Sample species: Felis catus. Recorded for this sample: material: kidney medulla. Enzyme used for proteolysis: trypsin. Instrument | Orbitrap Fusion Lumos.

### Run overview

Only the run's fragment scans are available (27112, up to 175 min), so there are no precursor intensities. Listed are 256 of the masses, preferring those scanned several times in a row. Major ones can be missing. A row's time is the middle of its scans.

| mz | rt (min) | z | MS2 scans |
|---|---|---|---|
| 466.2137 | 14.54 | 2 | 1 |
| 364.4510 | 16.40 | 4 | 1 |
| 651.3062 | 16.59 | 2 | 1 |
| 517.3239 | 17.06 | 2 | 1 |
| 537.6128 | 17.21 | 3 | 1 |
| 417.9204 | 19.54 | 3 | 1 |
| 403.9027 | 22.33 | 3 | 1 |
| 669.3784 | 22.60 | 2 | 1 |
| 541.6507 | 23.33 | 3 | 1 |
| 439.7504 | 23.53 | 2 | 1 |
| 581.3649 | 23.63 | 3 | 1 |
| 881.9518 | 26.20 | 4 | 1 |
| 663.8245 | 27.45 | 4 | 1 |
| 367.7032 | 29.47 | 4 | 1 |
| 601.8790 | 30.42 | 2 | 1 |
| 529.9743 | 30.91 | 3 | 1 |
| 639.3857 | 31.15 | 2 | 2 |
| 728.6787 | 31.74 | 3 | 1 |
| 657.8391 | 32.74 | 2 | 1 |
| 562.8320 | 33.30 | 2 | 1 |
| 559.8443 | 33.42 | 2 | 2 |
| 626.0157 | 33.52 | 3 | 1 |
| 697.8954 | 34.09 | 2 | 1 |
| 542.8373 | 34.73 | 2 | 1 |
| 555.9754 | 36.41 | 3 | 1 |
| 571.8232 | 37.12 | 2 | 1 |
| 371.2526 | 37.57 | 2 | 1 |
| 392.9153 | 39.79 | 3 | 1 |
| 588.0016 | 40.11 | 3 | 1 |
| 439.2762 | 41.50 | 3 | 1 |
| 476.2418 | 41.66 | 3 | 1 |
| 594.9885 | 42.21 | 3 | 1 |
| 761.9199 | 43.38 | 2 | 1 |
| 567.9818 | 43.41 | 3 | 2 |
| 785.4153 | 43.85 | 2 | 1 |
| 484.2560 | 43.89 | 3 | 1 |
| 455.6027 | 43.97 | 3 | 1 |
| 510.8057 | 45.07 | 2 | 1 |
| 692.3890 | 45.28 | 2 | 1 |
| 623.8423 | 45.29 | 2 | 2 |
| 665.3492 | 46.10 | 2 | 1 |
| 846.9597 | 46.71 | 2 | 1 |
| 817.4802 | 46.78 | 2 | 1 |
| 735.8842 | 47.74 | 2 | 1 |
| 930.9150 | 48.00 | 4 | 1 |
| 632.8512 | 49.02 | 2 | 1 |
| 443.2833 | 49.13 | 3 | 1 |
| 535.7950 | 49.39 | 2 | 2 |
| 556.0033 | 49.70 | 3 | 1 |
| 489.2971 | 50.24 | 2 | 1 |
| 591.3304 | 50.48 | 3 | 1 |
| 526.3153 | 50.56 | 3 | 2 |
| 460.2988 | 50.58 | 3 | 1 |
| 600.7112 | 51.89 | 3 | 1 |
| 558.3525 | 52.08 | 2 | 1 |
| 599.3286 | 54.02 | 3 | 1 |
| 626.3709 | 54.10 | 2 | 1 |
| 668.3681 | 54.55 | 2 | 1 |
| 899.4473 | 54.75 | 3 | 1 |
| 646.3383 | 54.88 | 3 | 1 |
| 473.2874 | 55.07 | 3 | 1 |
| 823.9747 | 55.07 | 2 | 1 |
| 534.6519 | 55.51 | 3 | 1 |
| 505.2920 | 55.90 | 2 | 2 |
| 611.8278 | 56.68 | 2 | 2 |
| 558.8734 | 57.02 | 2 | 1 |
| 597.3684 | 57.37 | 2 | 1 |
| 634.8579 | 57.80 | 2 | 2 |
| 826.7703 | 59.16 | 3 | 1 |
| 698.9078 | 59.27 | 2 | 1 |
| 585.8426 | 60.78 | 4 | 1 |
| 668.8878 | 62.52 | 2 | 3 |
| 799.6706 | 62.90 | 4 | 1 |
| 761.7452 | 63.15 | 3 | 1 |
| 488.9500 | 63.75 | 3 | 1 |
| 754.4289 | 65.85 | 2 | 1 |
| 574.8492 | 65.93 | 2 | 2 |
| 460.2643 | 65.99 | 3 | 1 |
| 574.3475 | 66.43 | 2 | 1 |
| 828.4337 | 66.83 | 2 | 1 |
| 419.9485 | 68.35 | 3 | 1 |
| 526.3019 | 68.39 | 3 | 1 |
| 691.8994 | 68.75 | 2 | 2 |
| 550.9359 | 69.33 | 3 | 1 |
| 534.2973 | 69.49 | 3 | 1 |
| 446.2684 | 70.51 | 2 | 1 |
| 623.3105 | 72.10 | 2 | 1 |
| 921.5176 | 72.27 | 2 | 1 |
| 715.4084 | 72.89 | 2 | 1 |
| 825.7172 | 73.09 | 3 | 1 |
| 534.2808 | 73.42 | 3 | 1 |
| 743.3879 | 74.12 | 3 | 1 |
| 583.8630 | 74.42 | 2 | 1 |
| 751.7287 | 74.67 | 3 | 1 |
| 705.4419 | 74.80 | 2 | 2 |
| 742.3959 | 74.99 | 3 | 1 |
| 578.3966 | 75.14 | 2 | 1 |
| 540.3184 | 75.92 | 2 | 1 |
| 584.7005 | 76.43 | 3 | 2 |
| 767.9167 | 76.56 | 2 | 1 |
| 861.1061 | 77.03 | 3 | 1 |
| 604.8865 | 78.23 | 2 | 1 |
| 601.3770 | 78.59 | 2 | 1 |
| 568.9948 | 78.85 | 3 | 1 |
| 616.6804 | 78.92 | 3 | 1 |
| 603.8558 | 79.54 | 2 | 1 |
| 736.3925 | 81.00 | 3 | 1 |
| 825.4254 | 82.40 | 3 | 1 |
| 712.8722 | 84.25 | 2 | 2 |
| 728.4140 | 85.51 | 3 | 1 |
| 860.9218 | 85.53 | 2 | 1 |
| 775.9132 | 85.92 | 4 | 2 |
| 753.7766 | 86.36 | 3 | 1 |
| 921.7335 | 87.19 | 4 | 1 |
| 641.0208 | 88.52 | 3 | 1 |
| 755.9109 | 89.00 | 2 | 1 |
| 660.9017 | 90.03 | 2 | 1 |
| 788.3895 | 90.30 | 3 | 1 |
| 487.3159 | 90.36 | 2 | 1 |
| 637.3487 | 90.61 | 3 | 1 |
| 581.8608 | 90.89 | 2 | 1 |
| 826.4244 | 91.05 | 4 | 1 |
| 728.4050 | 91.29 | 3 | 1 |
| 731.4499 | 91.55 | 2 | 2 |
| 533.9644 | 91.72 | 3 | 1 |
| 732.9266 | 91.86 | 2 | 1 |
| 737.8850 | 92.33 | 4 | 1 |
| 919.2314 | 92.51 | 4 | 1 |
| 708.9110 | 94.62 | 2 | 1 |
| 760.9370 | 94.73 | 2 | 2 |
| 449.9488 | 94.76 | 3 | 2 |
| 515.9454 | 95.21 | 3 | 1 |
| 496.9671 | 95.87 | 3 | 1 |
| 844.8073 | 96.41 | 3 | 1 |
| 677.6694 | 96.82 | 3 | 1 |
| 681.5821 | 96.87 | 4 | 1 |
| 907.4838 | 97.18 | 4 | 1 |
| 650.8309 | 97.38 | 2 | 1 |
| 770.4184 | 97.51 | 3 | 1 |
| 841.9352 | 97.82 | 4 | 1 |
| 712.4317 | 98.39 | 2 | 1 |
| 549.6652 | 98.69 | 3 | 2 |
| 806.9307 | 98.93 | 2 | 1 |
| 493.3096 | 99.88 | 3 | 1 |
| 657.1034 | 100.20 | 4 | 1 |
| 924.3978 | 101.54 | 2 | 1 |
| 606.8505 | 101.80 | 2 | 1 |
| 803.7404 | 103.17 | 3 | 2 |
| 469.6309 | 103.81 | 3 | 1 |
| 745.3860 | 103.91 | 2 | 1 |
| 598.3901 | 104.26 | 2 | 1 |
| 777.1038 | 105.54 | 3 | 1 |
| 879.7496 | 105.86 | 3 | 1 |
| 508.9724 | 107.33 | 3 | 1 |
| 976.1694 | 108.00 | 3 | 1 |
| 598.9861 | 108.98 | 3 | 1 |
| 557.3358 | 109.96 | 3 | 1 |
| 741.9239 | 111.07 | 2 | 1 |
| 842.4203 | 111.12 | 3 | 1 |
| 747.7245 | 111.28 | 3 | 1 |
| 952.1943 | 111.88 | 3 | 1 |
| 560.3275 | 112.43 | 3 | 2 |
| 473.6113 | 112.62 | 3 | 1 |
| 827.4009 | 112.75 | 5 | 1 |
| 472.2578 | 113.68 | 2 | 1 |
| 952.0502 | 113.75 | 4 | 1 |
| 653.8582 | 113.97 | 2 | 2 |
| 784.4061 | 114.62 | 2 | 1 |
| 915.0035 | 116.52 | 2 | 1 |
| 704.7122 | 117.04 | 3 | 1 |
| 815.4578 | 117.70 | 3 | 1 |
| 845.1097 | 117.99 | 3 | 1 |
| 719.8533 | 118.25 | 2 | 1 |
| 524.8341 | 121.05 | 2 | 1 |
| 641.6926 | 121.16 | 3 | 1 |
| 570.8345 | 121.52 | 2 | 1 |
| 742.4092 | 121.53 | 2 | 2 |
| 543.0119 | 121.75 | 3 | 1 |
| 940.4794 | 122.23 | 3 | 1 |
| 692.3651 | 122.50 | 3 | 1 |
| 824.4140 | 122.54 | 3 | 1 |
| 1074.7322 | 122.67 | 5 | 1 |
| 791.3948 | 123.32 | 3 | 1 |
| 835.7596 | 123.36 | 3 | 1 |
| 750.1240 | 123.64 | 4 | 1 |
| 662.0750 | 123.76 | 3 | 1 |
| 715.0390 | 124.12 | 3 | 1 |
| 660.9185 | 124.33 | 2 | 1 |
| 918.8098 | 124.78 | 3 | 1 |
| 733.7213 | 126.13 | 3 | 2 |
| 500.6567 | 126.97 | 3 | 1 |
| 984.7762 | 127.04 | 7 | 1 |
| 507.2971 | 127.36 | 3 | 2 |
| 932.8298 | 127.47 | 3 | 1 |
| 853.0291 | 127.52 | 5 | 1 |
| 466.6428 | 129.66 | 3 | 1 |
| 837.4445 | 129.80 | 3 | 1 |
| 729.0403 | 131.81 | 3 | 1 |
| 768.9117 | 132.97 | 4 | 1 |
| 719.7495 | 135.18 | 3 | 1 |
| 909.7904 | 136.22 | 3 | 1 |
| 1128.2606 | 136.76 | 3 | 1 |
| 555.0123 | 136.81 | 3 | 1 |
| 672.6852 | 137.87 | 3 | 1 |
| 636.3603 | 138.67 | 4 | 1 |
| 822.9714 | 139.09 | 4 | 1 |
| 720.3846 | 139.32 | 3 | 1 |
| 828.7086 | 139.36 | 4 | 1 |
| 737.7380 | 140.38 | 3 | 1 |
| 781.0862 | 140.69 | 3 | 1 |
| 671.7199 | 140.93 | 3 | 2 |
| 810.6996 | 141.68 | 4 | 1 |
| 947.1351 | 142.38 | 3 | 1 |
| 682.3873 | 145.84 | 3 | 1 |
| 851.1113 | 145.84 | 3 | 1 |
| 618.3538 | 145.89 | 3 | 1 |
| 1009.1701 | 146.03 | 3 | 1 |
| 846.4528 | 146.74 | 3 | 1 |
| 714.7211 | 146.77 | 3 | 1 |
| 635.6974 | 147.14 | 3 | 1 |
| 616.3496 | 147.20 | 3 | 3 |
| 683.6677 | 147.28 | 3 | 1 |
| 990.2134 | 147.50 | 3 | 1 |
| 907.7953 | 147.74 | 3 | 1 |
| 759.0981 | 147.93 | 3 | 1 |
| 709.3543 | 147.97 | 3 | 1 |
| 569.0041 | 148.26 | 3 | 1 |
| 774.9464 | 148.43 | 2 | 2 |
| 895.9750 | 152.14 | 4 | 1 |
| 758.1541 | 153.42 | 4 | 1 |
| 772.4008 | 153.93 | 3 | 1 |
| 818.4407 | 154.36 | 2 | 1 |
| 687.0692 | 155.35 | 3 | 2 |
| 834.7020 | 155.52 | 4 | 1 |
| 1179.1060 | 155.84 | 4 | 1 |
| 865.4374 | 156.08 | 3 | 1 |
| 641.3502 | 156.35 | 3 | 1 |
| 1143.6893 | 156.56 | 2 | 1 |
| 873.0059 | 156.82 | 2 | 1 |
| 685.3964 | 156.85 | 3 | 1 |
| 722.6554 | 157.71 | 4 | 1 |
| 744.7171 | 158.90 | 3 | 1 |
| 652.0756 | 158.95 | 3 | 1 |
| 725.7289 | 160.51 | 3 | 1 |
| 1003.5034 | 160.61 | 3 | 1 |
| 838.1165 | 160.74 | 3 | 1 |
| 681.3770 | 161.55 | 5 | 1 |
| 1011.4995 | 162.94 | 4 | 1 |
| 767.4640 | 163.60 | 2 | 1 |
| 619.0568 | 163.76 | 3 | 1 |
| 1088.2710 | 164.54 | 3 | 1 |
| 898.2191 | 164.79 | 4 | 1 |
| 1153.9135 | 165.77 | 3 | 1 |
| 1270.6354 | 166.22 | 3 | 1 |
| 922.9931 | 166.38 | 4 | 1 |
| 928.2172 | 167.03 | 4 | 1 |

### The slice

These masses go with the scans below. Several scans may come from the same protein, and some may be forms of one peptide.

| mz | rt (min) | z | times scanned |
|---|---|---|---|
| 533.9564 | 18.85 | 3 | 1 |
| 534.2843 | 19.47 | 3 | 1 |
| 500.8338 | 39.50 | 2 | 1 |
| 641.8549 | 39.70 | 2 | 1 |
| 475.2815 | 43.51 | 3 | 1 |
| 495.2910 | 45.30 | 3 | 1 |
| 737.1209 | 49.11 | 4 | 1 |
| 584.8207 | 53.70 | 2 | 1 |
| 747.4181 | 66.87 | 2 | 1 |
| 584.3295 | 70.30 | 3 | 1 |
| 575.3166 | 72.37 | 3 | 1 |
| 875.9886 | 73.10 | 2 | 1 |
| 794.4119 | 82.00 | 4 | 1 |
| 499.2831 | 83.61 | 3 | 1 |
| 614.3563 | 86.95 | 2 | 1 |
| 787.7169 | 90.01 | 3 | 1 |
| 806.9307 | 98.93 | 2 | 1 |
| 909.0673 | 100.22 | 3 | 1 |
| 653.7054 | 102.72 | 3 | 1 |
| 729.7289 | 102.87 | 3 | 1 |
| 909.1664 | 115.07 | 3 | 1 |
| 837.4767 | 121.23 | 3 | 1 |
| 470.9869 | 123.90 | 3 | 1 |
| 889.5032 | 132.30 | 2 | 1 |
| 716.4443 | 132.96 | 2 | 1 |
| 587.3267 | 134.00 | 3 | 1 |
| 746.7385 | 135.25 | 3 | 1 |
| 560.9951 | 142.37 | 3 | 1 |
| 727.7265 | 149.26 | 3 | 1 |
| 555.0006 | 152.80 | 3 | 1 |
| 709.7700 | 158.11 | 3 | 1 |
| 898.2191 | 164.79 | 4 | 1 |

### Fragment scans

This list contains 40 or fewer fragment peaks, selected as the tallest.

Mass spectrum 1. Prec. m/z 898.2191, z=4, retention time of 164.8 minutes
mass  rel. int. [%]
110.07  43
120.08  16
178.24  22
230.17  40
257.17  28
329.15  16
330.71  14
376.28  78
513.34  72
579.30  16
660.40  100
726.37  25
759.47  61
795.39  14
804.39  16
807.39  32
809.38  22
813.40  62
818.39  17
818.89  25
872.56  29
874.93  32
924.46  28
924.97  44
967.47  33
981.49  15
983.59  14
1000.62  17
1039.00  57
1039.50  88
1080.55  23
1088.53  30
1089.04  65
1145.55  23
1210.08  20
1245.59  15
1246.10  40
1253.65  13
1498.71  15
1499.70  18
Fragment annotation: 660.40 -> y3 | 1039.50 -> b17++ isotope | 376.28 -> y1 | 513.34 -> y2 | 1089.04 -> b18++ isotope | 813.40 -> b5 | 759.47 -> y4 | 1039.00 -> b17++ | 924.97 -> b15++ isotope | 110.07 -> imm(H) | 230.17 -> intact tag | 1246.10 -> b21++ isotope | 967.47 -> b7 | 874.93 -> b14++ | 1088.53 -> b18++ | 872.56 -> y5 | 257.17 -> y2++ | 924.46 -> b15++ | 726.37 -> b4 | 818.89 -> b13++ isotope | 1145.55 -> b19++ | 1080.55 -> b8 | 809.38 -> b13-H2O++ | 1210.08 -> b20++ | 1499.70 -> b12 isotope | 818.39 -> b13++ | 1000.62 -> y6 | 120.08 -> imm(F) | 579.30 -> b3 | 329.15 -> int(VND) | 1498.71 -> b12 | 1245.59 -> b21++ | 981.49 -> b16++ | 330.71 -> y3++ | 795.39 -> b5-H2O | 983.59 -> y6-NH3
Call: (+229.16)-DFSFSPGLMEASHIVNDVNEAVQLVFHK(+229.16) via the M+1 peak, confident, 99%
Protein: Haloacid dehalogenase like hydrolase domain containing 5 (HDHD5, A0ABI8A0P4)

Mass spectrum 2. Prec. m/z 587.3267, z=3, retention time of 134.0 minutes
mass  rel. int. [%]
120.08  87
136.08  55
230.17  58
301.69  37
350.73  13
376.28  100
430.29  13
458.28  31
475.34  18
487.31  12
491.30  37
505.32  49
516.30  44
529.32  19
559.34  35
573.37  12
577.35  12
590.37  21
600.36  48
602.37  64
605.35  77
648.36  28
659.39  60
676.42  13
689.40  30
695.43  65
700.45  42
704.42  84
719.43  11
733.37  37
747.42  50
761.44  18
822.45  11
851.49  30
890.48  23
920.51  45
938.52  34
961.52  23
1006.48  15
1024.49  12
Fragment annotation: 376.28 -> y1 | 120.08 -> imm(F) | 704.42 -> b4 | 605.35 -> b3 | 602.37 -> y3 | 659.39 -> y4 | 230.17 -> intact tag | 136.08 -> imm(Y) | 505.32 -> y2 | 920.51 -> b6-H2O | 301.69 -> y3++ | 938.52 -> b6 | 458.28 -> b2 | 851.49 -> b5 | 676.42 -> a4 | 430.29 -> a2 | 577.35 -> a3 | 487.31 -> y2-H2O | 822.45 -> y5
Call: (+229.16)-VEFVFSYGPEK(+229.16), confident, 99%
Protein: Tensin 1 (TNS1, A0ABI7Y9K7)
Apparently also in the isolation window: (+229.16)-MSSILEAVPQVK(+229.16)/3 at m/z 587.35, with 475.34 -> y2 | 648.36 -> b4 | 700.45 -> y4 | 761.44 -> b5 | 890.48 -> b6 | 961.52 -> b7

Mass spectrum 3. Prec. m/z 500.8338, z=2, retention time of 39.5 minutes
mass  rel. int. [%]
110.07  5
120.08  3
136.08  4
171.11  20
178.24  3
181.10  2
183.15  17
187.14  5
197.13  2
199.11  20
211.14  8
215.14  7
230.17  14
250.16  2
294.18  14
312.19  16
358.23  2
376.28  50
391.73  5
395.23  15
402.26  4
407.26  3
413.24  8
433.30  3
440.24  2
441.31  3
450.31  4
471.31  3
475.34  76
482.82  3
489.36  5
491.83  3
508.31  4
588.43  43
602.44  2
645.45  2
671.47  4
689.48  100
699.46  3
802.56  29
Fragment annotation: 689.48 -> y4 | 475.34 -> y2 | 376.28 -> y1 | 588.43 -> y3 | 802.56 -> y5 | 171.11 -> a2 | 199.11 -> b2 | 183.15 -> int(PI-CO) | 312.19 -> b3 | 395.23 -> b4-H2O | 294.18 -> b3-H2O | 230.17 -> intact tag | 413.24 -> b4 | 211.14 -> int(PI) | 215.14 -> int(IT) | 187.14 -> int(IT-CO) | 450.31 -> y6++ | 508.31 -> b5-H2O | 671.47 -> y4-H2O | 441.31 -> y6-H2O++ | 491.83 -> prec-H2O++ | 197.13 -> int(IT-H2O) | 181.10 -> b2-H2O
Call: TPITIVK(+229.16), confident, 99%
Protein: Gelsolin (GSN, A0ABI7X3H6)

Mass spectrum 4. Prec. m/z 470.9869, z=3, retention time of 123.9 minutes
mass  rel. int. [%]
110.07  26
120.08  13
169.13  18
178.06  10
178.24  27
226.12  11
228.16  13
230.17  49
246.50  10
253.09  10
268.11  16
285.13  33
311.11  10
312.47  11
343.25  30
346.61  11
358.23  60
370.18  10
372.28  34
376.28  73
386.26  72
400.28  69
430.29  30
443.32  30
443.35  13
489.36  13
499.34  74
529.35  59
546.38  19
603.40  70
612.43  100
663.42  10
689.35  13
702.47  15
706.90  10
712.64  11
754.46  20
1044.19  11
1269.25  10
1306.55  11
Fragment annotation: 612.43 -> b4 | 499.34 -> b3 | 376.28 -> y1 | 603.40 -> y4 | 400.28 -> b2 | 529.35 -> y3-NH3 | 230.17 -> intact tag | 372.28 -> a2 | 546.38 -> y3 | 702.47 -> y5 | 489.36 -> y2
Call: (+229.16)-GLVLPVGGIK(+229.16), confident, 98%
Protein: Lon protease homolog 2, peroxisomal (LONP2, A0ABI7W5S6)

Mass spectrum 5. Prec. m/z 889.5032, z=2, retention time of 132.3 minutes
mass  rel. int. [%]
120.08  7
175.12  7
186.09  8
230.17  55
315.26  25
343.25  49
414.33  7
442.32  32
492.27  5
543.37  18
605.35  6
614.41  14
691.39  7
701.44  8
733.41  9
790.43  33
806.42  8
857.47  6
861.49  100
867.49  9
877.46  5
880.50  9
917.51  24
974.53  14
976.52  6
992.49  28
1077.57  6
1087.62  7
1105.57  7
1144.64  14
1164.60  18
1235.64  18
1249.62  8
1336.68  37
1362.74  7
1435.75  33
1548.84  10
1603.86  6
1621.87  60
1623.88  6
Fragment annotation: 861.49 -> y9 | 230.17 -> intact tag | 343.25 -> b1 | 1336.68 -> y14 | 1435.75 -> y15 | 442.32 -> b2 | 315.26 -> a1 | 917.51 -> b7 | 1164.60 -> y12 | 1235.64 -> y13 | 543.37 -> b3 | 974.53 -> b8 | 1144.64 -> b10 | 614.41 -> b4 | 880.50 -> prec-H2O++ | 701.44 -> b5 | 120.08 -> imm(F) | 1362.74 -> b12 | 691.39 -> y7 | 175.12 -> y1 | 1087.62 -> b9 | 414.33 -> a2 | 976.52 -> y10 | 1077.57 -> y11
Call: (+229.16)-LVTASTDGIGFAIAGR, confident, 99%
Protein: Dehydrogenase/reductase SDR family member 4 (LOC101098145, A0ABI7ZW35)

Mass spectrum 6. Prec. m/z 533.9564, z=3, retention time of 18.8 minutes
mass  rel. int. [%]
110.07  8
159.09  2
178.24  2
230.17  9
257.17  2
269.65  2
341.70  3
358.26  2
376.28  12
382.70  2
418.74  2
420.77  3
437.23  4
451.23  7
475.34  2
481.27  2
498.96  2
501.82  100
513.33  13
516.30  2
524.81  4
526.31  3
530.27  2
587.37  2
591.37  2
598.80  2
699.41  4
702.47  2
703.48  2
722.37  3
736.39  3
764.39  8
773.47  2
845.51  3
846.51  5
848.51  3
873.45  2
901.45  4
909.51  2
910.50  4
Fragment annotation: 513.33 -> y2 | 376.28 -> y1 | 230.17 -> intact tag | 110.07 -> imm(H) | 764.39 -> b5 | 451.23 -> b6++ | 699.41 -> y3 | 901.45 -> b6 | 736.39 -> a5 | 341.70 -> y3-NH3++ | 269.65 -> b3++ | 358.26 -> y1-H2O | 159.09 -> imm(W) | 481.27 -> b2 | 418.74 -> y4++ | 382.70 -> b5++ | 257.17 -> y2++ | 873.45 -> a6
Call: (+229.16)-HNGPEHWHK(+229.16), confident, 99%
Protein: Carbonic anhydrase (CA2, A0ABI7XXV4)

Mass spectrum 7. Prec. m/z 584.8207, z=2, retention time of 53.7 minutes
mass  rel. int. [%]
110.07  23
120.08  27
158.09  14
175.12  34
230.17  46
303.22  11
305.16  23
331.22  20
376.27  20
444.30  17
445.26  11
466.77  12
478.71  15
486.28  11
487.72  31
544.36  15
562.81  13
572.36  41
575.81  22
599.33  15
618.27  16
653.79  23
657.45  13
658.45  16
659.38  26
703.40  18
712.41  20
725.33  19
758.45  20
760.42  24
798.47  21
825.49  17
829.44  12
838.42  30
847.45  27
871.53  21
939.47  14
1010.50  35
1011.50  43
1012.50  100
Fragment annotation: 230.17 -> intact tag | 572.36 -> b3 | 175.12 -> y1 | 838.42 -> y7 | 120.08 -> imm(F) | 847.45 -> b6 | 760.42 -> b5 | 305.16 -> y2-NH3 | 575.81 -> prec-H2O++ | 331.22 -> b1 | 725.33 -> y6 | 703.40 -> b4 | 444.30 -> b2 | 544.36 -> a3 | 158.09 -> y1-NH3 | 829.44 -> b6-H2O | 303.22 -> a1
Call: (+229.16)-TIQMGSFR, confident, 99%
Protein: Saposin B-type domain-containing protein (S100A3, A0ABI7ZYV1)

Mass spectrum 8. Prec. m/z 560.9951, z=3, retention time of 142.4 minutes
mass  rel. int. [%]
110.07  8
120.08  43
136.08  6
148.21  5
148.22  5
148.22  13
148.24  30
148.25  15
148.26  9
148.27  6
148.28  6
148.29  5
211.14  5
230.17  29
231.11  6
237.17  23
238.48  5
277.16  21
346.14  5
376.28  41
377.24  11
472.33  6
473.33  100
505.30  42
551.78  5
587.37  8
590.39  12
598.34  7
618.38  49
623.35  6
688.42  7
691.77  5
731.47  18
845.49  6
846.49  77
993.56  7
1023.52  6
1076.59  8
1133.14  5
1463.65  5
Fragment annotation: 473.33 -> y2 | 846.49 -> b5 | 618.38 -> b3 | 120.08 -> imm(F) | 505.30 -> b2 | 376.28 -> y1 | 230.17 -> intact tag | 237.17 -> y2++ | 731.47 -> b4 | 590.39 -> a3 | 377.24 -> b1 | 587.37 -> y3 | 1076.59 -> b7-H2O | 993.56 -> b6 | 688.42 -> y4
Call: (+229.16)-FQILDFTNPK(+229.16), confident, 99%
Protein: Large ribosomal subunit protein uL1m (MRPL1, A0ABI7ZLU2)

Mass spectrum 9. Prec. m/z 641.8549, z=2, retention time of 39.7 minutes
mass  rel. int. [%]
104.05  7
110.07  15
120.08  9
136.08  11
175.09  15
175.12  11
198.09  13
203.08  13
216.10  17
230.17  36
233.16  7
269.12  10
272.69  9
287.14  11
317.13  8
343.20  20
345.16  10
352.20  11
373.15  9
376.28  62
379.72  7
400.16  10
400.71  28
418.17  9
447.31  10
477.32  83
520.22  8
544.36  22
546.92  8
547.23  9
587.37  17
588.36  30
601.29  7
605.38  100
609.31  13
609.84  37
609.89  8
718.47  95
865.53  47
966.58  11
Fragment annotation: 605.38 -> y3 | 718.47 -> y4 | 477.32 -> y2 | 376.28 -> y1 | 865.53 -> y5 | 230.17 -> intact tag | 588.36 -> y3-NH3 | 343.20 -> int(IQT) | 587.37 -> y3-H2O | 216.10 -> int(NT) | 175.09 -> a2 | 198.09 -> int(NT-H2O) | 203.08 -> b2 | 966.58 -> y6 | 287.14 -> int(ANT) | 269.12 -> int(ANT-H2O) | 400.16 -> b4-H2O | 418.17 -> b4 | 547.23 -> b5-H2O | 120.08 -> imm(F) | 317.13 -> b3 | 104.05 -> imm(M)
Call: MANTFIQTK(+229.16), confident, 99%
Protein: Inter-alpha-trypsin inhibitor heavy chain 2 (ITIH2, A0ABI7Y5K4)

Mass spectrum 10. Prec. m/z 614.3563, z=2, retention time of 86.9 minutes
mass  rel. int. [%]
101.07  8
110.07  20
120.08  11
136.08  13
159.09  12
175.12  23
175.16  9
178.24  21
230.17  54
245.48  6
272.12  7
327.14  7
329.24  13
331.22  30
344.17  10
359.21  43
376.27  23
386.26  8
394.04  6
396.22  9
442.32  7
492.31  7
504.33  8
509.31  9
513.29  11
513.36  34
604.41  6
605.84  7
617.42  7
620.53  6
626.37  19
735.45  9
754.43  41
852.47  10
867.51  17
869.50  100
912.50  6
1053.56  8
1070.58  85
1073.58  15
Fragment annotation: 869.50 -> y7 | 230.17 -> intact tag | 359.21 -> b1 | 754.43 -> b5 | 331.22 -> a1 | 175.12 -> y1 | 626.37 -> b4 | 867.51 -> b6 | 159.09 -> imm(W) | 513.29 -> b3 | 852.47 -> y7-NH3 | 344.17 -> y2-NH3 | 509.31 -> int(PGLQI) | 396.22 -> int(PGLQ) | 101.07 -> imm(Q) | 605.84 -> prec-NH3++
Call: (+229.16)-EPGLQIWR, confident, 99%
Protein: Gelsolin (GSN, A0ABI7X3H6)

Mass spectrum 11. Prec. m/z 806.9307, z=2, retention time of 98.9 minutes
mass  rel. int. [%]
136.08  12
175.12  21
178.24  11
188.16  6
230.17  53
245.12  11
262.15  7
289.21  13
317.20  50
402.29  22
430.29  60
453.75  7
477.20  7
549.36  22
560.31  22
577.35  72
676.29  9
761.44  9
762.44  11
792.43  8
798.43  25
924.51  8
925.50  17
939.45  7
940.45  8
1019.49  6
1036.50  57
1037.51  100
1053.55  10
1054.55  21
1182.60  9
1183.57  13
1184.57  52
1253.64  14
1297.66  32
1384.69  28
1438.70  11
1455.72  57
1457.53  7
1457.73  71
Fragment annotation: 577.35 -> b3 | 430.29 -> b2 | 1036.50 -> y9 | 230.17 -> intact tag | 317.20 -> b1 | 560.31 -> y5 | 549.36 -> a3 | 402.29 -> a2 | 175.12 -> y1 | 289.21 -> a1 | 1183.57 -> y10 | 136.08 -> imm(Y) | 245.12 -> y2-NH3 | 1053.55 -> b7 | 761.44 -> b5 | 676.29 -> int(PSYEQA) | 924.51 -> b6 | 940.45 -> y8 isotope | 477.20 -> int(PSYE) | 262.15 -> y2 | 939.45 -> y8
Call: (+229.16)-SLFPSYEQAVSR, confident, 99%
Protein: Carbonic anhydrase (CA2, A0ABI7XXV4)

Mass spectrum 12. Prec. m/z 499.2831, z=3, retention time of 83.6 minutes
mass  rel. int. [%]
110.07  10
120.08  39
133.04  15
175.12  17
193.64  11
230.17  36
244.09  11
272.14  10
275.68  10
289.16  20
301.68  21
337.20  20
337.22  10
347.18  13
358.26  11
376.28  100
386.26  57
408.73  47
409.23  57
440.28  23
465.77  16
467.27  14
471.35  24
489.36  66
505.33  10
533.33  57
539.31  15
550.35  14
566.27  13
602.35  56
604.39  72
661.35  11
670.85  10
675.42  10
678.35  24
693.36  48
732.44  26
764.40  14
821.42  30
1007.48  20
Fragment annotation: 376.28 -> y1 | 604.39 -> y3 | 489.36 -> y2 | 386.26 -> b2 | 533.33 -> b3 | 693.36 -> b4 | 120.08 -> imm(F) | 230.17 -> intact tag | 821.42 -> b6 | 732.44 -> y5 | 471.35 -> y2-H2O | 1007.48 -> b8 | 133.04 -> imm(C(cam)) | 764.40 -> b5 | 358.26 -> a2 | 244.09 -> int(GAD) | 675.42 -> y4 | 505.33 -> a3
Call: (+229.16)-GVFC(+57.02)AGADLK(+229.16), confident, 99%
Protein: Enoyl-CoA hydratase domain containing 2 (ECHDC2, A0ABI7ZC36)

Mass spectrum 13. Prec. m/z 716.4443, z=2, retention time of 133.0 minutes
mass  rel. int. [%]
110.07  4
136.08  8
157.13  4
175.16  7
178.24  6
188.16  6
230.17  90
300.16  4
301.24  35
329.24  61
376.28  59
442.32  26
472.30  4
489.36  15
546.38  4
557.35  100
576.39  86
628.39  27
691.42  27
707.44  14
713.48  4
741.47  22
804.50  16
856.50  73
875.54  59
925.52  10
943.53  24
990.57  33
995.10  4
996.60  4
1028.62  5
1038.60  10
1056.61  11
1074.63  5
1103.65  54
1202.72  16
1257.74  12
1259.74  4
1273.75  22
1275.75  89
Fragment annotation: 557.35 -> b3 | 230.17 -> intact tag | 576.39 -> y3 | 856.50 -> b6 | 329.24 -> b1 | 376.28 -> y1 | 875.54 -> y6 | 1103.65 -> y8 | 301.24 -> a1 | 990.57 -> y7 | 628.39 -> b4 | 691.42 -> y4 | 442.32 -> b2 | 943.53 -> b7 | 741.47 -> b5 | 804.50 -> y5 | 489.36 -> y2 | 707.44 -> prec-H2O++ | 1056.61 -> b8 | 925.52 -> b7-H2O | 1038.60 -> b8-H2O | 1028.62 -> a8 | 300.16 -> int(LDA) | 713.48 -> a5
Call: (+229.16)-VLDALDSIK(+229.16), confident, 99%
Protein: Carbonic anhydrase (CA2, A0ABI7XXV4)

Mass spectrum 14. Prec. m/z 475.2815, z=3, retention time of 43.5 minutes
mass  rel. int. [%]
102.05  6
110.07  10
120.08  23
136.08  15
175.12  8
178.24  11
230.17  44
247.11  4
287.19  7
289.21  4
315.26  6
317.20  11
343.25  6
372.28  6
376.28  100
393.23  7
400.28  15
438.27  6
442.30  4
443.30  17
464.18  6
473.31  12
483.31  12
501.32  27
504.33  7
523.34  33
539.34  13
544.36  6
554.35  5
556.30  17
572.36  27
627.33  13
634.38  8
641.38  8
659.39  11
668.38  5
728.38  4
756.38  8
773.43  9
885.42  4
Fragment annotation: 376.28 -> y1 | 230.17 -> intact tag | 523.34 -> y2 | 572.36 -> b4 | 501.32 -> b3 | 120.08 -> imm(F) | 400.28 -> b2 | 483.31 -> b3-H2O | 659.39 -> b5 | 773.43 -> b6 | 641.38 -> b5-H2O | 634.38 -> y3-NH3 | 287.19 -> b1 | 544.36 -> a4 | 372.28 -> a2 | 554.35 -> b4-H2O
Call: (+229.16)-GLTASNQFK(+229.16), confident, 99%
Protein: FERM, ARHGEF and pleckstrin domain-containing protein 1 (FARP1, A0ABI7YJ78)

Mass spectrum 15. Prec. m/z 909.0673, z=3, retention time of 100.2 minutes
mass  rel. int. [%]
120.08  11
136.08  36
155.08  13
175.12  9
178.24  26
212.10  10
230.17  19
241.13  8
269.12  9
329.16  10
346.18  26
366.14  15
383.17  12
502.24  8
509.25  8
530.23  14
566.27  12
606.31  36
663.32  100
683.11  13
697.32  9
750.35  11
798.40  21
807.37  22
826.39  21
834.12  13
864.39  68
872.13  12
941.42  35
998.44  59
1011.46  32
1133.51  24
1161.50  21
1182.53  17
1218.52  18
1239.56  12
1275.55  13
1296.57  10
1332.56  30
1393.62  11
Fragment annotation: 663.32 -> b5 | 864.39 -> y10 | 998.44 -> b8 | 606.31 -> b4 | 136.08 -> imm(Y) | 941.42 -> b7 | 1011.46 -> y11 | 1332.56 -> b12 | 346.18 -> y4 | 1133.51 -> a9 | 807.37 -> y9 | 1161.50 -> b9 | 826.39 -> b6 | 798.40 -> a6 | 230.17 -> intact tag | 1218.52 -> b10 | 1182.53 -> y13 | 530.23 -> int(PGGGNF) | 1275.55 -> b11 | 155.08 -> int(GP) | 383.17 -> int(PGGGN) | 566.27 -> y6 | 1239.56 -> y14 | 120.08 -> imm(F) | 1393.62 -> y16 | 750.35 -> y8 | 212.10 -> int(GGP) | 1296.57 -> y15 | 329.16 -> y4-NH3 | 697.32 -> y16++ | 175.12 -> y1 | 269.12 -> int(GGGP) | 509.25 -> y5
Call: (+229.16)-GFGDGYN(+0.98)GYGGGPGGGNFGGSPGYGGGR, confident, 99%
Protein: Heterogeneous nuclear ribonucleoproteins A2/B1 (HNRNPA2B1, A0ABI7XMU6)

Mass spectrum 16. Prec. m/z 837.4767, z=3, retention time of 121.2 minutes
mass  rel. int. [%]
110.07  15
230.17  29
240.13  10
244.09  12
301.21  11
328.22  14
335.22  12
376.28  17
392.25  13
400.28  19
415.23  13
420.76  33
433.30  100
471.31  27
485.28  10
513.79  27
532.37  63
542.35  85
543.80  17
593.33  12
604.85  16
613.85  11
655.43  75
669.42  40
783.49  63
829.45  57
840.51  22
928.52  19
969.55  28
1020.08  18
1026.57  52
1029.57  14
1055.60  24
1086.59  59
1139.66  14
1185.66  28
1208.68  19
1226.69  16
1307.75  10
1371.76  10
Fragment annotation: 433.30 -> y2 | 542.35 -> b4 | 655.43 -> b5 | 783.49 -> b6 | 532.37 -> y3 | 1086.59 -> y8 | 829.45 -> y5 | 1026.57 -> b9 | 669.42 -> y4 | 230.17 -> intact tag | 969.55 -> b8 | 1185.66 -> y9 | 471.31 -> b3 | 840.51 -> b7 | 1208.68 -> b11-H2O | 400.28 -> b2 | 928.52 -> y6 | 543.80 -> y8++ | 376.28 -> y1 | 1226.69 -> b11 | 110.07 -> imm(H) | 1139.66 -> b10 | 1029.57 -> y7 | 415.23 -> y5++ | 593.33 -> y9++ | 335.22 -> y4++ | 244.09 -> int(GEG) | 301.21 -> b1 | 1371.76 -> y11 | 1307.75 -> b12-H2O
Call: (+229.16)-AVAALQGEGLSVVGTVC(+57.02)HVGK(+229.16), confident, 99%
Protein: Dehydrogenase/reductase SDR family member 4 (LOC101098145, A0ABI7ZW35)

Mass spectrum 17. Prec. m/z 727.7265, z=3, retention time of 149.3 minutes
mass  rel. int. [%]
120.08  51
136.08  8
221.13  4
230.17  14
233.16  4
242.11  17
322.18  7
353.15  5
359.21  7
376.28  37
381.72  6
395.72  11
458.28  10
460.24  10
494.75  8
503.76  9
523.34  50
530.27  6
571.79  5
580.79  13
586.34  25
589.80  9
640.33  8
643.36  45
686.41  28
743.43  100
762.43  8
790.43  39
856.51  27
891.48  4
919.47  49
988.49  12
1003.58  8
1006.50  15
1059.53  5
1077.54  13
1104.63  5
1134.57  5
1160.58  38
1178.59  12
Fragment annotation: 743.43 -> y4 | 120.08 -> imm(F) | 523.34 -> y2 | 919.47 -> b6 | 643.36 -> b4 | 790.43 -> b5 | 1160.58 -> b9-H2O | 376.28 -> y1 | 686.41 -> y3 | 856.51 -> y5 | 586.34 -> b3 | 1006.50 -> b7 | 230.17 -> intact tag | 1077.54 -> b8 | 988.49 -> b7-H2O | 1178.59 -> b9 | 458.28 -> b2 | 1003.58 -> y6 | 762.43 -> a5 | 136.08 -> imm(Y) | 359.21 -> b1 | 1059.53 -> b8-H2O | 1104.63 -> y7 | 891.48 -> a6
Call: (+229.16)-EVQGFESATFLGYFK(+229.16), confident, 99%
Protein: Gelsolin (GSN, A0ABI7X3H6)

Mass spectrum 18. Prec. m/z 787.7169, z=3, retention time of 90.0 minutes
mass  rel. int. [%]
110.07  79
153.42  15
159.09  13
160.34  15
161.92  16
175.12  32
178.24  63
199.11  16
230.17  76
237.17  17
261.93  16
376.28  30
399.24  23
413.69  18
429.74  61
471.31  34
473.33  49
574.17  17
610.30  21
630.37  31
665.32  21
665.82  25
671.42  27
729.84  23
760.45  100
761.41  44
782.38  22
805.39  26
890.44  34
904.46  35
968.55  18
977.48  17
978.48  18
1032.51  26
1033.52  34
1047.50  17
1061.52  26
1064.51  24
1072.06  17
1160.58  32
Fragment annotation: 110.07 -> imm(H) | 230.17 -> intact tag | 473.33 -> a3 | 761.41 -> b5 | 904.46 -> y7 | 890.44 -> b6 | 175.12 -> y1 | 1160.58 -> y9 | 630.37 -> b4 | 805.39 -> y6 | 1032.51 -> y8 | 665.82 -> b10++ isotope | 1064.51 -> b8 | 399.24 -> y3-NH3 | 665.32 -> b10++ | 978.48 -> b7 isotope | 977.48 -> b7
Call: (+229.16)-SLAEMESSHQQVMEELQR, confident, 99%
Protein: PH domain-containing protein (DEF6, A0ABI8A342)

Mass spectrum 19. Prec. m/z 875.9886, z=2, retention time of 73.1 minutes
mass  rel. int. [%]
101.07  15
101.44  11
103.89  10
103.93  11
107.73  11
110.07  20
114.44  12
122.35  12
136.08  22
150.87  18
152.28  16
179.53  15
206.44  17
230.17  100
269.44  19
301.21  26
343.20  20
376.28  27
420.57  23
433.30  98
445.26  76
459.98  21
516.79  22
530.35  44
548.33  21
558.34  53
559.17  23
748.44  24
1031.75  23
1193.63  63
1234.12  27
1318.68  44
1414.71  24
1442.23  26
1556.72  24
Fragment annotation: 230.17 -> intact tag | 433.30 -> y2 | 445.26 -> b3 | 1193.63 -> y9 | 558.34 -> b4 | 1318.68 -> b11 | 530.35 -> a4 | 376.28 -> y1 | 301.21 -> b1 | 748.44 -> y5 | 136.08 -> imm(Y) | 548.33 -> y3
Call: (+229.16)-AGSLPNYATVN(+0.98)GK(+229.16), confident, 99%
Protein: Tensin 1 (TNS1, A0ABI7Y9K7)

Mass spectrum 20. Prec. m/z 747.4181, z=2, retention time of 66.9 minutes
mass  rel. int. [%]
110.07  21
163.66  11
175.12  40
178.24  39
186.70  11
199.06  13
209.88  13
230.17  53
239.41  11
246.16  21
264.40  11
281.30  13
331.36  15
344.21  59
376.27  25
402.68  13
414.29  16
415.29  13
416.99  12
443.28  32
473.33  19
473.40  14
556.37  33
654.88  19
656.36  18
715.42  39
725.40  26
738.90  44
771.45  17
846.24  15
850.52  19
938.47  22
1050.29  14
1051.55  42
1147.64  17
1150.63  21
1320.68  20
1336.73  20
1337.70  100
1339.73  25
Fragment annotation: 344.21 -> b1 | 230.17 -> intact tag | 738.90 -> prec-NH3++ | 1051.55 -> y9 | 175.12 -> y1 | 556.37 -> b3 | 443.28 -> b2 | 938.47 -> y8 | 1150.63 -> y10 | 246.16 -> y2 | 1147.64 -> b8 | 771.45 -> b5 | 415.29 -> a2
Call: (+229.16)-NVINTFTQTAR, confident, 99%
Protein: NADPH:adrenodoxin oxidoreductase, mitochondrial (FDXR, A0ABI8AL56)

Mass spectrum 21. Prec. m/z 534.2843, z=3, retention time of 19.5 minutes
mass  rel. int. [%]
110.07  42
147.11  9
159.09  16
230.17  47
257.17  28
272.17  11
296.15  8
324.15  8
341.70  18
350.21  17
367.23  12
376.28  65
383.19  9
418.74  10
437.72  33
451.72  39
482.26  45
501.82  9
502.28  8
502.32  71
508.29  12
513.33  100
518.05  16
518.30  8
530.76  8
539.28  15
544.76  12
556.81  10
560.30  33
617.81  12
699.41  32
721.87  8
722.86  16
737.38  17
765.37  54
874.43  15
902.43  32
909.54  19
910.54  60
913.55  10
Against scan 6, this peptide measures about 0.98 Da heavier. Shared peaks include scan 6's y1, y2, y2++, y3 and y4++. Moved by the same mass, divided by the ion's charge: scan 6's b2 to 482.26, b5 to 765.37, b5++ to 383.19, b6 to 902.43, b6++ to 451.72.
Fragment annotation: 513.33 -> y2 | 376.28 -> y1 | 765.37 -> b5 | 230.17 -> intact tag | 482.26 -> b2 | 110.07 -> imm(H) | 451.72 -> b6++ | 560.30 -> y7++ | 902.43 -> b6 | 699.41 -> y3 | 257.17 -> y2++ | 341.70 -> y3-NH3++ | 737.38 -> a5 | 350.21 -> y3++ | 159.09 -> imm(W) | 539.28 -> b3 | 874.43 -> a6 | 367.23 -> b1 | 544.76 -> b7++ | 617.81 -> y8++ | 418.74 -> y4++ | 383.19 -> b5++ | 324.15 -> int(HW) | 296.15 -> int(HW-CO)
Call: (+229.16)-HN(+0.98)GPEHWHK(+229.16), confident, 99%
Protein: Carbonic anhydrase (CA2, A0ABI7XXV4)

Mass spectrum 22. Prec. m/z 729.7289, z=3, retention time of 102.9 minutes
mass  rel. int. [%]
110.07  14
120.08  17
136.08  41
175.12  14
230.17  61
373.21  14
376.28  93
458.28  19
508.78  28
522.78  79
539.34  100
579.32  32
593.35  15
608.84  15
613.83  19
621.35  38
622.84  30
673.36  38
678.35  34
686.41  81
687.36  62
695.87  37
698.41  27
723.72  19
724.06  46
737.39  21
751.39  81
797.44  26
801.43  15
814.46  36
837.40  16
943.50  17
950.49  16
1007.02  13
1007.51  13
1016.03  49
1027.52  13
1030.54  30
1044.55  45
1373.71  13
Fragment annotation: 539.34 -> y2 | 376.28 -> y1 | 751.39 -> b11++ | 686.41 -> y3 | 522.78 -> b7++ | 687.36 -> b10++ | 230.17 -> intact tag | 724.06 -> prec-NH3+++ | 1044.55 -> b7 | 136.08 -> imm(Y) | 814.46 -> y4 | 678.35 -> b10-H2O++ | 579.32 -> b8++ | 622.84 -> b9++ | 1030.54 -> y6 | 797.44 -> y4-NH3 | 613.83 -> b9-H2O++ | 723.72 -> prec-H2O+++ | 943.50 -> y5 | 120.08 -> imm(F) | 373.21 -> b4++ | 1027.52 -> b7-NH3 | 1373.71 -> b10
Call: (+229.16)-TREELGELSEQFYK(+229.16), confident, 99%
Protein: Lon protease homolog 2, peroxisomal (LONP2, A0ABI7W5S6)

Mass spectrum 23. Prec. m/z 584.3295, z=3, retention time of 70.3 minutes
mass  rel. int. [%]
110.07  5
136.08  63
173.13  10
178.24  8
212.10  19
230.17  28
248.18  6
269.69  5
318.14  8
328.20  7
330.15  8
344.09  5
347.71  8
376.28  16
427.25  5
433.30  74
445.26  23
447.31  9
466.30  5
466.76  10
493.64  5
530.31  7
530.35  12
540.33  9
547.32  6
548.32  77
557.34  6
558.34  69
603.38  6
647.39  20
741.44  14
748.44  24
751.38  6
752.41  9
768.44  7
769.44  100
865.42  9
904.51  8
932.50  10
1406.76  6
Same neutral mass as scan 19, at another charge, but 3 min earlier. The peaks in common include scan 19's b3, b4, y1, y2, y3 and y5.
Fragment annotation: 769.44 -> b6 | 548.32 -> y3 | 433.30 -> y2 | 558.34 -> b4 | 136.08 -> imm(Y) | 230.17 -> intact tag | 748.44 -> y5 | 445.26 -> b3 | 647.39 -> y4 | 212.10 -> int(PN) | 376.28 -> y1 | 741.44 -> a6 | 530.35 -> a4 | 932.50 -> b7 | 540.33 -> b4-H2O | 904.51 -> a7 | 530.31 -> y3-H2O | 427.25 -> b3-H2O
Call: (+229.16)-AGSLPNYATVN(+0.98)GK(+229.16), confident, 99%
Protein: Tensin 1 (TNS1, A0ABI7Y9K7)

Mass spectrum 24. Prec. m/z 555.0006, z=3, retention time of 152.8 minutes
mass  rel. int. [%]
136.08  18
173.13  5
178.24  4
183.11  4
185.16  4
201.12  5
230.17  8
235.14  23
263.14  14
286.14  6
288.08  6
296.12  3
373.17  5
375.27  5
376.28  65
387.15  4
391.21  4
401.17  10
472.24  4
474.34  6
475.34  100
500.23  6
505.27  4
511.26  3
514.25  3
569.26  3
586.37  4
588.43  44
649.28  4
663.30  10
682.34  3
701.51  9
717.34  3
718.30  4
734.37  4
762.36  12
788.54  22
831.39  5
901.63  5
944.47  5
Fragment annotation: 475.34 -> y2 | 376.28 -> y1 | 588.43 -> y3 | 235.14 -> a2 | 788.54 -> y5 | 136.08 -> imm(Y) | 263.14 -> b2 | 762.36 -> b7 | 401.17 -> int(DDGL) | 701.51 -> y4 | 230.17 -> intact tag | 288.08 -> int(DDG) | 286.14 -> int(DGL) | 901.63 -> y6 | 944.47 -> b9-H2O | 173.13 -> int(IS-CO) | 201.12 -> int(IS) | 734.37 -> a7 | 183.11 -> int(IS-H2O) | 649.28 -> b6 | 387.15 -> int(VDDG)
Call: VYVDDGLISLLVK(+229.16), confident, 99%
Protein: Pyruvate kinase PKM (PKM, P11979)

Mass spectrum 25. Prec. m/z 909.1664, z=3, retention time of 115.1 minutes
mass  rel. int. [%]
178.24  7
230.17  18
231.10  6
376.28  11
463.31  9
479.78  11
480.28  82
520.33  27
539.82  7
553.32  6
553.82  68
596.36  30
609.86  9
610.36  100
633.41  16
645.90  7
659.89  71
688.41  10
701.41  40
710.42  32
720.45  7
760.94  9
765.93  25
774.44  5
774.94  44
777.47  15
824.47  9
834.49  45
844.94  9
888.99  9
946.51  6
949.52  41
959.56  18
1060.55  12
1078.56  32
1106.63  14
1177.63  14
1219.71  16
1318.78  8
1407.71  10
Fragment annotation: 610.36 -> b7++ | 480.28 -> b5++ | 659.89 -> b8++ | 553.82 -> b6++ | 834.49 -> y7 | 774.94 -> b10++ | 949.52 -> y8 | 701.41 -> b9-H2O++ | 1078.56 -> y9 | 710.42 -> b9++ | 520.33 -> y3 | 765.93 -> b10-H2O++ | 959.56 -> b5 | 230.17 -> intact tag | 1219.71 -> b7 | 633.41 -> y4 | 777.47 -> y6 | 1106.63 -> b6 | 1177.63 -> y10 | 1060.55 -> y9-H2O | 376.28 -> y1 | 1407.71 -> y12 | 824.47 -> b11++ | 463.31 -> y2 | 888.99 -> b12++ | 1318.78 -> b8 | 720.45 -> y5 | 231.10 -> int(TE) | 946.51 -> b13++
Call: (+229.16)-EK(+229.16)GADFLVTEVEN(+0.98)GGSLGSK(+229.16), probable, 95%
Protein: Pyruvate kinase PKM (PKM, P11979)

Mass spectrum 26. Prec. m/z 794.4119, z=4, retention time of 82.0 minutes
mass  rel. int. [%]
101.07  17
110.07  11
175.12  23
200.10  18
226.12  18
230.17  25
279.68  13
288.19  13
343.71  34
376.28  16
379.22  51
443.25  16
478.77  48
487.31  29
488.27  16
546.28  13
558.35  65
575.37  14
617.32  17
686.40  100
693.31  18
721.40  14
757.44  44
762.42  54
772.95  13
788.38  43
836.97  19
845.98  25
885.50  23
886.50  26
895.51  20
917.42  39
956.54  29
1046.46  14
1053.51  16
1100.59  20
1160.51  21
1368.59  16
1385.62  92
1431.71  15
Fragment annotation: 686.40 -> b5 | 1385.62 -> y12 | 558.35 -> b4 | 757.44 -> b6 | 788.38 -> y7 | 917.42 -> y8 | 487.31 -> b3 | 956.54 -> b8 | 886.50 -> b16-H2O++ | 845.98 -> b15++ | 230.17 -> intact tag | 175.12 -> y1 | 885.50 -> b7 | 1160.51 -> y10 | 895.51 -> b16++ | 836.97 -> b15-H2O++ | 693.31 -> y12++ | 200.10 -> int(AQ) | 226.12 -> int(PQ) | 101.07 -> imm(Q) | 617.32 -> y5 | 1368.59 -> y12-NH3 | 1053.51 -> y19++ | 1046.46 -> y9 | 546.28 -> y4 | 110.07 -> imm(H)
Call: (+229.16)-LSGAQAQALGLVNHTVPQNEEGNAAYHR, confident, 99%
Protein: Enoyl-CoA hydratase domain containing 2 (ECHDC2, A0ABI7ZC36)

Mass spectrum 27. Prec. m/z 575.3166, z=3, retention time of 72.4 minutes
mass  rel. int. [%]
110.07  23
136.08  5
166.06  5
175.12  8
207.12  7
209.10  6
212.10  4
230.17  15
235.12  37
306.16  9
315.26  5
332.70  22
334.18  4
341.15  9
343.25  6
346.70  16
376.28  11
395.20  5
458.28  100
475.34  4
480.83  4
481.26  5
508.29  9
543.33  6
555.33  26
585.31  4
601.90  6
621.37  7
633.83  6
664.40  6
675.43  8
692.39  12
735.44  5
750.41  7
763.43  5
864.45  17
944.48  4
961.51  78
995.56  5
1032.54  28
Fragment annotation: 458.28 -> b2 | 961.51 -> y8 | 235.12 -> int(PH) | 1032.54 -> y9 | 555.33 -> b3 | 110.07 -> imm(H) | 864.45 -> y7 | 346.70 -> b4++ | 230.17 -> intact tag | 692.39 -> b4 | 341.15 -> int(PNE) | 508.29 -> y4 | 306.16 -> int(PHA) | 175.12 -> y1 | 621.37 -> y5 | 207.12 -> int(PH-CO) | 750.41 -> y6 | 664.40 -> a4 | 343.25 -> b1 | 209.10 -> int(HA) | 633.83 -> y11++ | 395.20 -> y3 | 315.26 -> a1 | 763.43 -> b5 | 481.26 -> y8++ | 735.44 -> a5 | 136.08 -> imm(Y) | 585.31 -> y10++ | 944.48 -> y8-NH3 | 212.10 -> int(PN) | 334.18 -> int(LYG)
Call: (+229.16)-IDPHAPNEILYGR, confident, 99%
Protein: Glutathione S-transferase LANCL1 (LANCL1, A0ABI7Z5W9)

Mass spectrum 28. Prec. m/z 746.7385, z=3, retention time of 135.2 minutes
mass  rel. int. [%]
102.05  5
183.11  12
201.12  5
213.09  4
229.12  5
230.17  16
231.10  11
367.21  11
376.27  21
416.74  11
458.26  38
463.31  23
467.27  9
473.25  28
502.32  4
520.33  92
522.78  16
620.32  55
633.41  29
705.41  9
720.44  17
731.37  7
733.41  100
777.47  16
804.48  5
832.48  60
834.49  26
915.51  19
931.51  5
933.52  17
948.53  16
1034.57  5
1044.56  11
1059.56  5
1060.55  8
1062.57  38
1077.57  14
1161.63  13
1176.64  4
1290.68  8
Compared with scan 25, this peptide measures about 487.28 Da lighter. Recurring here: that scan's y1, y2, y3, y4, y5, y6 and y7.
Fragment annotation: 733.41 -> b5 | 520.33 -> y3 | 832.48 -> b6 | 620.32 -> b4 | 1062.57 -> b8 | 633.41 -> y4 | 473.25 -> b3 | 834.49 -> y7 | 463.31 -> y2 | 376.27 -> y1 | 915.51 -> b7-H2O | 933.52 -> b7 | 720.44 -> y5 | 948.53 -> y8 | 230.17 -> intact tag | 777.47 -> y6 | 1077.57 -> y9 | 1161.63 -> b9 | 183.11 -> int(VT-H2O) | 231.10 -> int(TE) | 1044.56 -> b8-H2O | 705.41 -> a5 | 1060.55 -> y9-NH3 | 1290.68 -> b10 | 804.48 -> a6 | 931.51 -> y8-NH3 | 201.12 -> int(VT) | 1059.56 -> y9-H2O | 1034.57 -> a8 | 102.05 -> imm(E) | 229.12 -> int(EV) | 502.32 -> y3-H2O | 1176.64 -> y10 | 213.09 -> int(TE-H2O)
Call: (+229.16)-GADFLVTEVENGGSLGSK(+229.16), confident, 99%
Protein: Pyruvate kinase PKM (PKM, P11979)

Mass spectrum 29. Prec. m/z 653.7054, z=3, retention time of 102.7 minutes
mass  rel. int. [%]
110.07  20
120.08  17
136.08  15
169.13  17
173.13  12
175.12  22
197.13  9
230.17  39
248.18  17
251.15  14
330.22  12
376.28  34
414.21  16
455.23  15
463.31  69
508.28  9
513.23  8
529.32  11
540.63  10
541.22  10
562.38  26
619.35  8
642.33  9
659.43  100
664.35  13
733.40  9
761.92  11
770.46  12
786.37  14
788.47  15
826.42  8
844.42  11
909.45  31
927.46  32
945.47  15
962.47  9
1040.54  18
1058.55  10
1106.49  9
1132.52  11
Fragment annotation: 659.43 -> y4 | 463.31 -> y2 | 230.17 -> intact tag | 376.28 -> y1 | 927.46 -> b8-H2O | 562.38 -> y3 | 110.07 -> imm(H) | 1040.54 -> b9-H2O | 169.13 -> int(PV-CO) | 414.21 -> b3 | 136.08 -> imm(Y) | 788.47 -> y5 | 945.47 -> b8 | 251.15 -> b2 | 770.46 -> y5-H2O | 330.22 -> y4++ | 844.42 -> b7 | 1058.55 -> b9 | 642.33 -> b5 | 197.13 -> int(PV)
Call: IHYLDTTTLIEPVSK(+229.16), confident, 99%
Protein: Adapter molecule crk (CRK, A0ABI8AMH7)

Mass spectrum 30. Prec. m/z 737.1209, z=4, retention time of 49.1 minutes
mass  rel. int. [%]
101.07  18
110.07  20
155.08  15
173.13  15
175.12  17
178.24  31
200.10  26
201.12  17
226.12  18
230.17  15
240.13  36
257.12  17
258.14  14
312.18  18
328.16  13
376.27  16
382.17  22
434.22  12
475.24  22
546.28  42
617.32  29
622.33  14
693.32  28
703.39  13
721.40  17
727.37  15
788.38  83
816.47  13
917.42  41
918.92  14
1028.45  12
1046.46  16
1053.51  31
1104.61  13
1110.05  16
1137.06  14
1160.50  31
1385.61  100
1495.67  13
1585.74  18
Relative to scan 26, the neutral mass is about 229.16 Da lighter. Shared peaks include that scan's y5, y7, y8, y9, y10, y12, y12++ and y19++. Shifted by that mass: scan 26's b3 to 258.14, b8 to 727.37.
Fragment annotation: 1385.61 -> y12 | 788.38 -> y7 | 546.28 -> y4 | 917.42 -> y8 | 240.13 -> b3-H2O | 1053.51 -> y19++ | 1160.50 -> y10 | 617.32 -> y5 | 693.32 -> y12++ | 200.10 -> int(AQ) | 475.24 -> y3 | 110.07 -> imm(H) | 1585.74 -> y14 | 226.12 -> int(PQ) | 312.18 -> y2 | 101.07 -> imm(Q) | 201.12 -> b2 | 175.12 -> y1 | 257.12 -> int(GAQ) | 1110.05 -> y20++ | 1046.46 -> y9 | 727.37 -> b8 | 173.13 -> a2 | 1137.06 -> y21-NH3++ | 918.92 -> y16++ | 258.14 -> b3 | 328.16 -> int(QAQ) | 1028.45 -> y9-H2O
Call: LSGAQAQALGLVNHTVPQNEEGNAAYHR, confident, 99%
Protein: Enoyl-CoA hydratase domain containing 2 (ECHDC2, A0ABI7ZC36)

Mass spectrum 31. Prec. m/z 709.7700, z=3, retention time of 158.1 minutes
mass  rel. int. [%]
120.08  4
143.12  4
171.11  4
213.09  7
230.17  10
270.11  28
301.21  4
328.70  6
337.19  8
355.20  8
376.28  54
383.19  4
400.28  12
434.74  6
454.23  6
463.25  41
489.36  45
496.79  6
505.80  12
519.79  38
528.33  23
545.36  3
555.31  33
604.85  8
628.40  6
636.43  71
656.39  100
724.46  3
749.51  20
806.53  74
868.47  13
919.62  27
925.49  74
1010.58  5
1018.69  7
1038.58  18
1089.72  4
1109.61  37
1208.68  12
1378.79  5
Fragment annotation: 656.39 -> b4 | 806.53 -> y5 | 925.49 -> b7 | 636.43 -> y3 | 376.28 -> y1 | 489.36 -> y2 | 1109.61 -> b9 | 270.11 -> int(PDG) | 919.62 -> y6 | 528.33 -> b3 | 749.51 -> y4 | 1038.58 -> b8 | 868.47 -> b6 | 1208.68 -> b10 | 400.28 -> b2 | 230.17 -> intact tag | 213.09 -> int(PD) | 1018.69 -> y7 | 454.23 -> int(PDGLA) | 628.40 -> a4 | 1378.79 -> b12 | 1010.58 -> a8 | 143.12 -> int(GL-CO) | 120.08 -> imm(F) | 383.19 -> int(PDGL) | 171.11 -> int(GL) | 1089.72 -> y8 | 301.21 -> b1 | 545.36 -> y8++
Call: (+229.16)-AVQQPDGLAVLGIFLK(+229.16), confident, 99%
Protein: Carbonic anhydrase (CA2, A0ABI7XXV4)

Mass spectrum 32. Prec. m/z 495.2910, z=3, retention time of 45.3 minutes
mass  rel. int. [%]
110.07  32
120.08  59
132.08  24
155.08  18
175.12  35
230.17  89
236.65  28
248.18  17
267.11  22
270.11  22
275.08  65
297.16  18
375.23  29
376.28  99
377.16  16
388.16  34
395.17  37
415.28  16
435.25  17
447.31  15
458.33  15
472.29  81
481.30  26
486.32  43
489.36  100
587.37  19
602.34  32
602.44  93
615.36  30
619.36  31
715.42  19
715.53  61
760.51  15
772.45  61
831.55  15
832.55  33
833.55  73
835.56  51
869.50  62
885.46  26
Relative to scan 10, the neutral mass is about 256.15 Da heavier. Shared peaks include that scan's y1 and y7. Shifted by that mass: that scan's b1 to 615.36 (b4 here).
Fragment annotation: 230.17 -> intact tag | 869.50 -> y7 | 772.45 -> y6 | 486.32 -> b3 | 175.12 -> y1 | 602.34 -> y4 | 615.36 -> b4 | 587.37 -> a4 | 715.42 -> y5 | 435.25 -> y7++ | 458.33 -> a3
Call: AGK(+229.16)EPGLQIWR, confident, 99%
Protein: Gelsolin (GSN, A0ABI7X3H6)

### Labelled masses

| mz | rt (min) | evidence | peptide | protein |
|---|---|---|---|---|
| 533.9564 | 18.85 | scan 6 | (+229.16)-HNGPEHWHK(+229.16) | CA2 |
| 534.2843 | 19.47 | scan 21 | (+229.16)-HN(+0.98)GPEHWHK(+229.16) | CA2 |
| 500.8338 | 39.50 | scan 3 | TPITIVK(+229.16) | GSN |
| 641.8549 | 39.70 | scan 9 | MANTFIQTK(+229.16) | ITIH2 |
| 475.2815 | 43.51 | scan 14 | (+229.16)-GLTASNQFK(+229.16) | FARP1 |
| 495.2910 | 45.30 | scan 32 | AGK(+229.16)EPGLQIWR | GSN |
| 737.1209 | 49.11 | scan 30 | LSGAQAQALGLVNHTVPQNEEGNAAYHR | ECHDC2 |
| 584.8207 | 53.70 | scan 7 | (+229.16)-TIQMGSFR | S100A3 |
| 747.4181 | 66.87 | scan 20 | (+229.16)-NVINTFTQTAR | FDXR |
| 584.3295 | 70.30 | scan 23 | (+229.16)-AGSLPNYATVN(+0.98)GK(+229.16) | TNS1 |
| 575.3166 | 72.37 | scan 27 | (+229.16)-IDPHAPNEILYGR | LANCL1 |
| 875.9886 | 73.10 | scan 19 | (+229.16)-AGSLPNYATVN(+0.98)GK(+229.16) | TNS1 |
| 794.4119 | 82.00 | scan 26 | (+229.16)-LSGAQAQALGLVNHTVPQNEEGNAAYHR | ECHDC2 |
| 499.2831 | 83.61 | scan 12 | (+229.16)-GVFC(+57.02)AGADLK(+229.16) | ECHDC2 |
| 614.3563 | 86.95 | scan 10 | (+229.16)-EPGLQIWR | GSN |
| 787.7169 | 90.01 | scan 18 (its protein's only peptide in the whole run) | (+229.16)-SLAEMESSHQQVMEELQR | DEF6 (rests on one peptide) |
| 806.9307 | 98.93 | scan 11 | (+229.16)-SLFPSYEQAVSR | CA2 |
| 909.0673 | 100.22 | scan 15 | (+229.16)-GFGDGYN(+0.98)GYGGGPGGGNFGGSPGYGGGR | HNRNPA2B1 |
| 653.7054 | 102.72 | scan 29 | IHYLDTTTLIEPVSK(+229.16) | CRK |
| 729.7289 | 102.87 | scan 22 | (+229.16)-TREELGELSEQFYK(+229.16) | LONP2 |
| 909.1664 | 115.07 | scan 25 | (+229.16)-EK(+229.16)GADFLVTEVEN(+0.98)GGSLGSK(+229.16) | PKM |
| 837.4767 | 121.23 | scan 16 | (+229.16)-AVAALQGEGLSVVGTVC(+57.02)HVGK(+229.16) | Dehydrogenase/reductase SDR family member 4 (A0ABI7ZW35) |
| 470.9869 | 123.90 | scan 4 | (+229.16)-GLVLPVGGIK(+229.16) | LONP2 |
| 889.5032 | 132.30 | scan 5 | (+229.16)-LVTASTDGIGFAIAGR | Dehydrogenase/reductase SDR family member 4 (A0ABI7ZW35) |
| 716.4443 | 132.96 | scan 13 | (+229.16)-VLDALDSIK(+229.16) | CA2 |
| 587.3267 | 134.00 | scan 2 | (+229.16)-VEFVFSYGPEK(+229.16) | TNS1 |
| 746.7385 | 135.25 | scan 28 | (+229.16)-GADFLVTEVENGGSLGSK(+229.16) | PKM |
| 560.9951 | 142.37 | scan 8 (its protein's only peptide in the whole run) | (+229.16)-FQILDFTNPK(+229.16) | MRPL1 (rests on one peptide) |
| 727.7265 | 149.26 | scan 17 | (+229.16)-EVQGFESATFLGYFK(+229.16) | GSN |
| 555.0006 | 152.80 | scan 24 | VYVDDGLISLLVK(+229.16) | PKM |
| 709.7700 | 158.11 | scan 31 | (+229.16)-AVQQPDGLAVLGIFLK(+229.16) | CA2 |
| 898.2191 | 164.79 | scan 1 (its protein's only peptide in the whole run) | (+229.16)-DFSFSPGLMEASHIVNDVNEAVQLVFHK(+229.16) via the M+1 peak | HDHD5 (rests on one peptide) |

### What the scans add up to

- Scans 2, 19 and 23: 2 peptides of Tensin 1 (TNS1, A0ABI7Y9K7). These scans cover residues 446-456 and 1563-1575 of its 1901 residues.
- Scans 3, 10, 17 and 32: 4 peptides of Gelsolin (GSN, A0ABI7X3H6). These scans cover residues 71-81, 157-171 and 751-757 of its 791 residues.
- Scans 4 and 22: 2 peptides of Lon protease homolog 2, peroxisomal (LONP2, A0ABI7W5S6). These scans cover residues 139-152 and 805-814 of its 882 residues.
- Scans 5 and 16: 2 peptides of Dehydrogenase/reductase SDR family member 4 (LOC101098145, A0ABI7ZW35). These scans cover residues 37-52 and 73-93 of its 307 residues.
- Scans 6, 11, 13, 21 and 31: 4 peptides of Carbonic anhydrase (CA2, A0ABI7XXV4). These scans cover residues 10-18, 46-57, 133-148 and 159-167 of its 260 residues.
- Scans 12, 26 and 30: 2 peptides of Enoyl-CoA hydratase domain containing 2 (ECHDC2, A0ABI7ZC36). These scans cover residues 92-101 and 201-228 of its 297 residues.
- Scans 24, 25 and 28: 3 peptides of Pyruvate kinase PKM (PKM, P11979). These scans cover residues 174-206 of its 531 residues.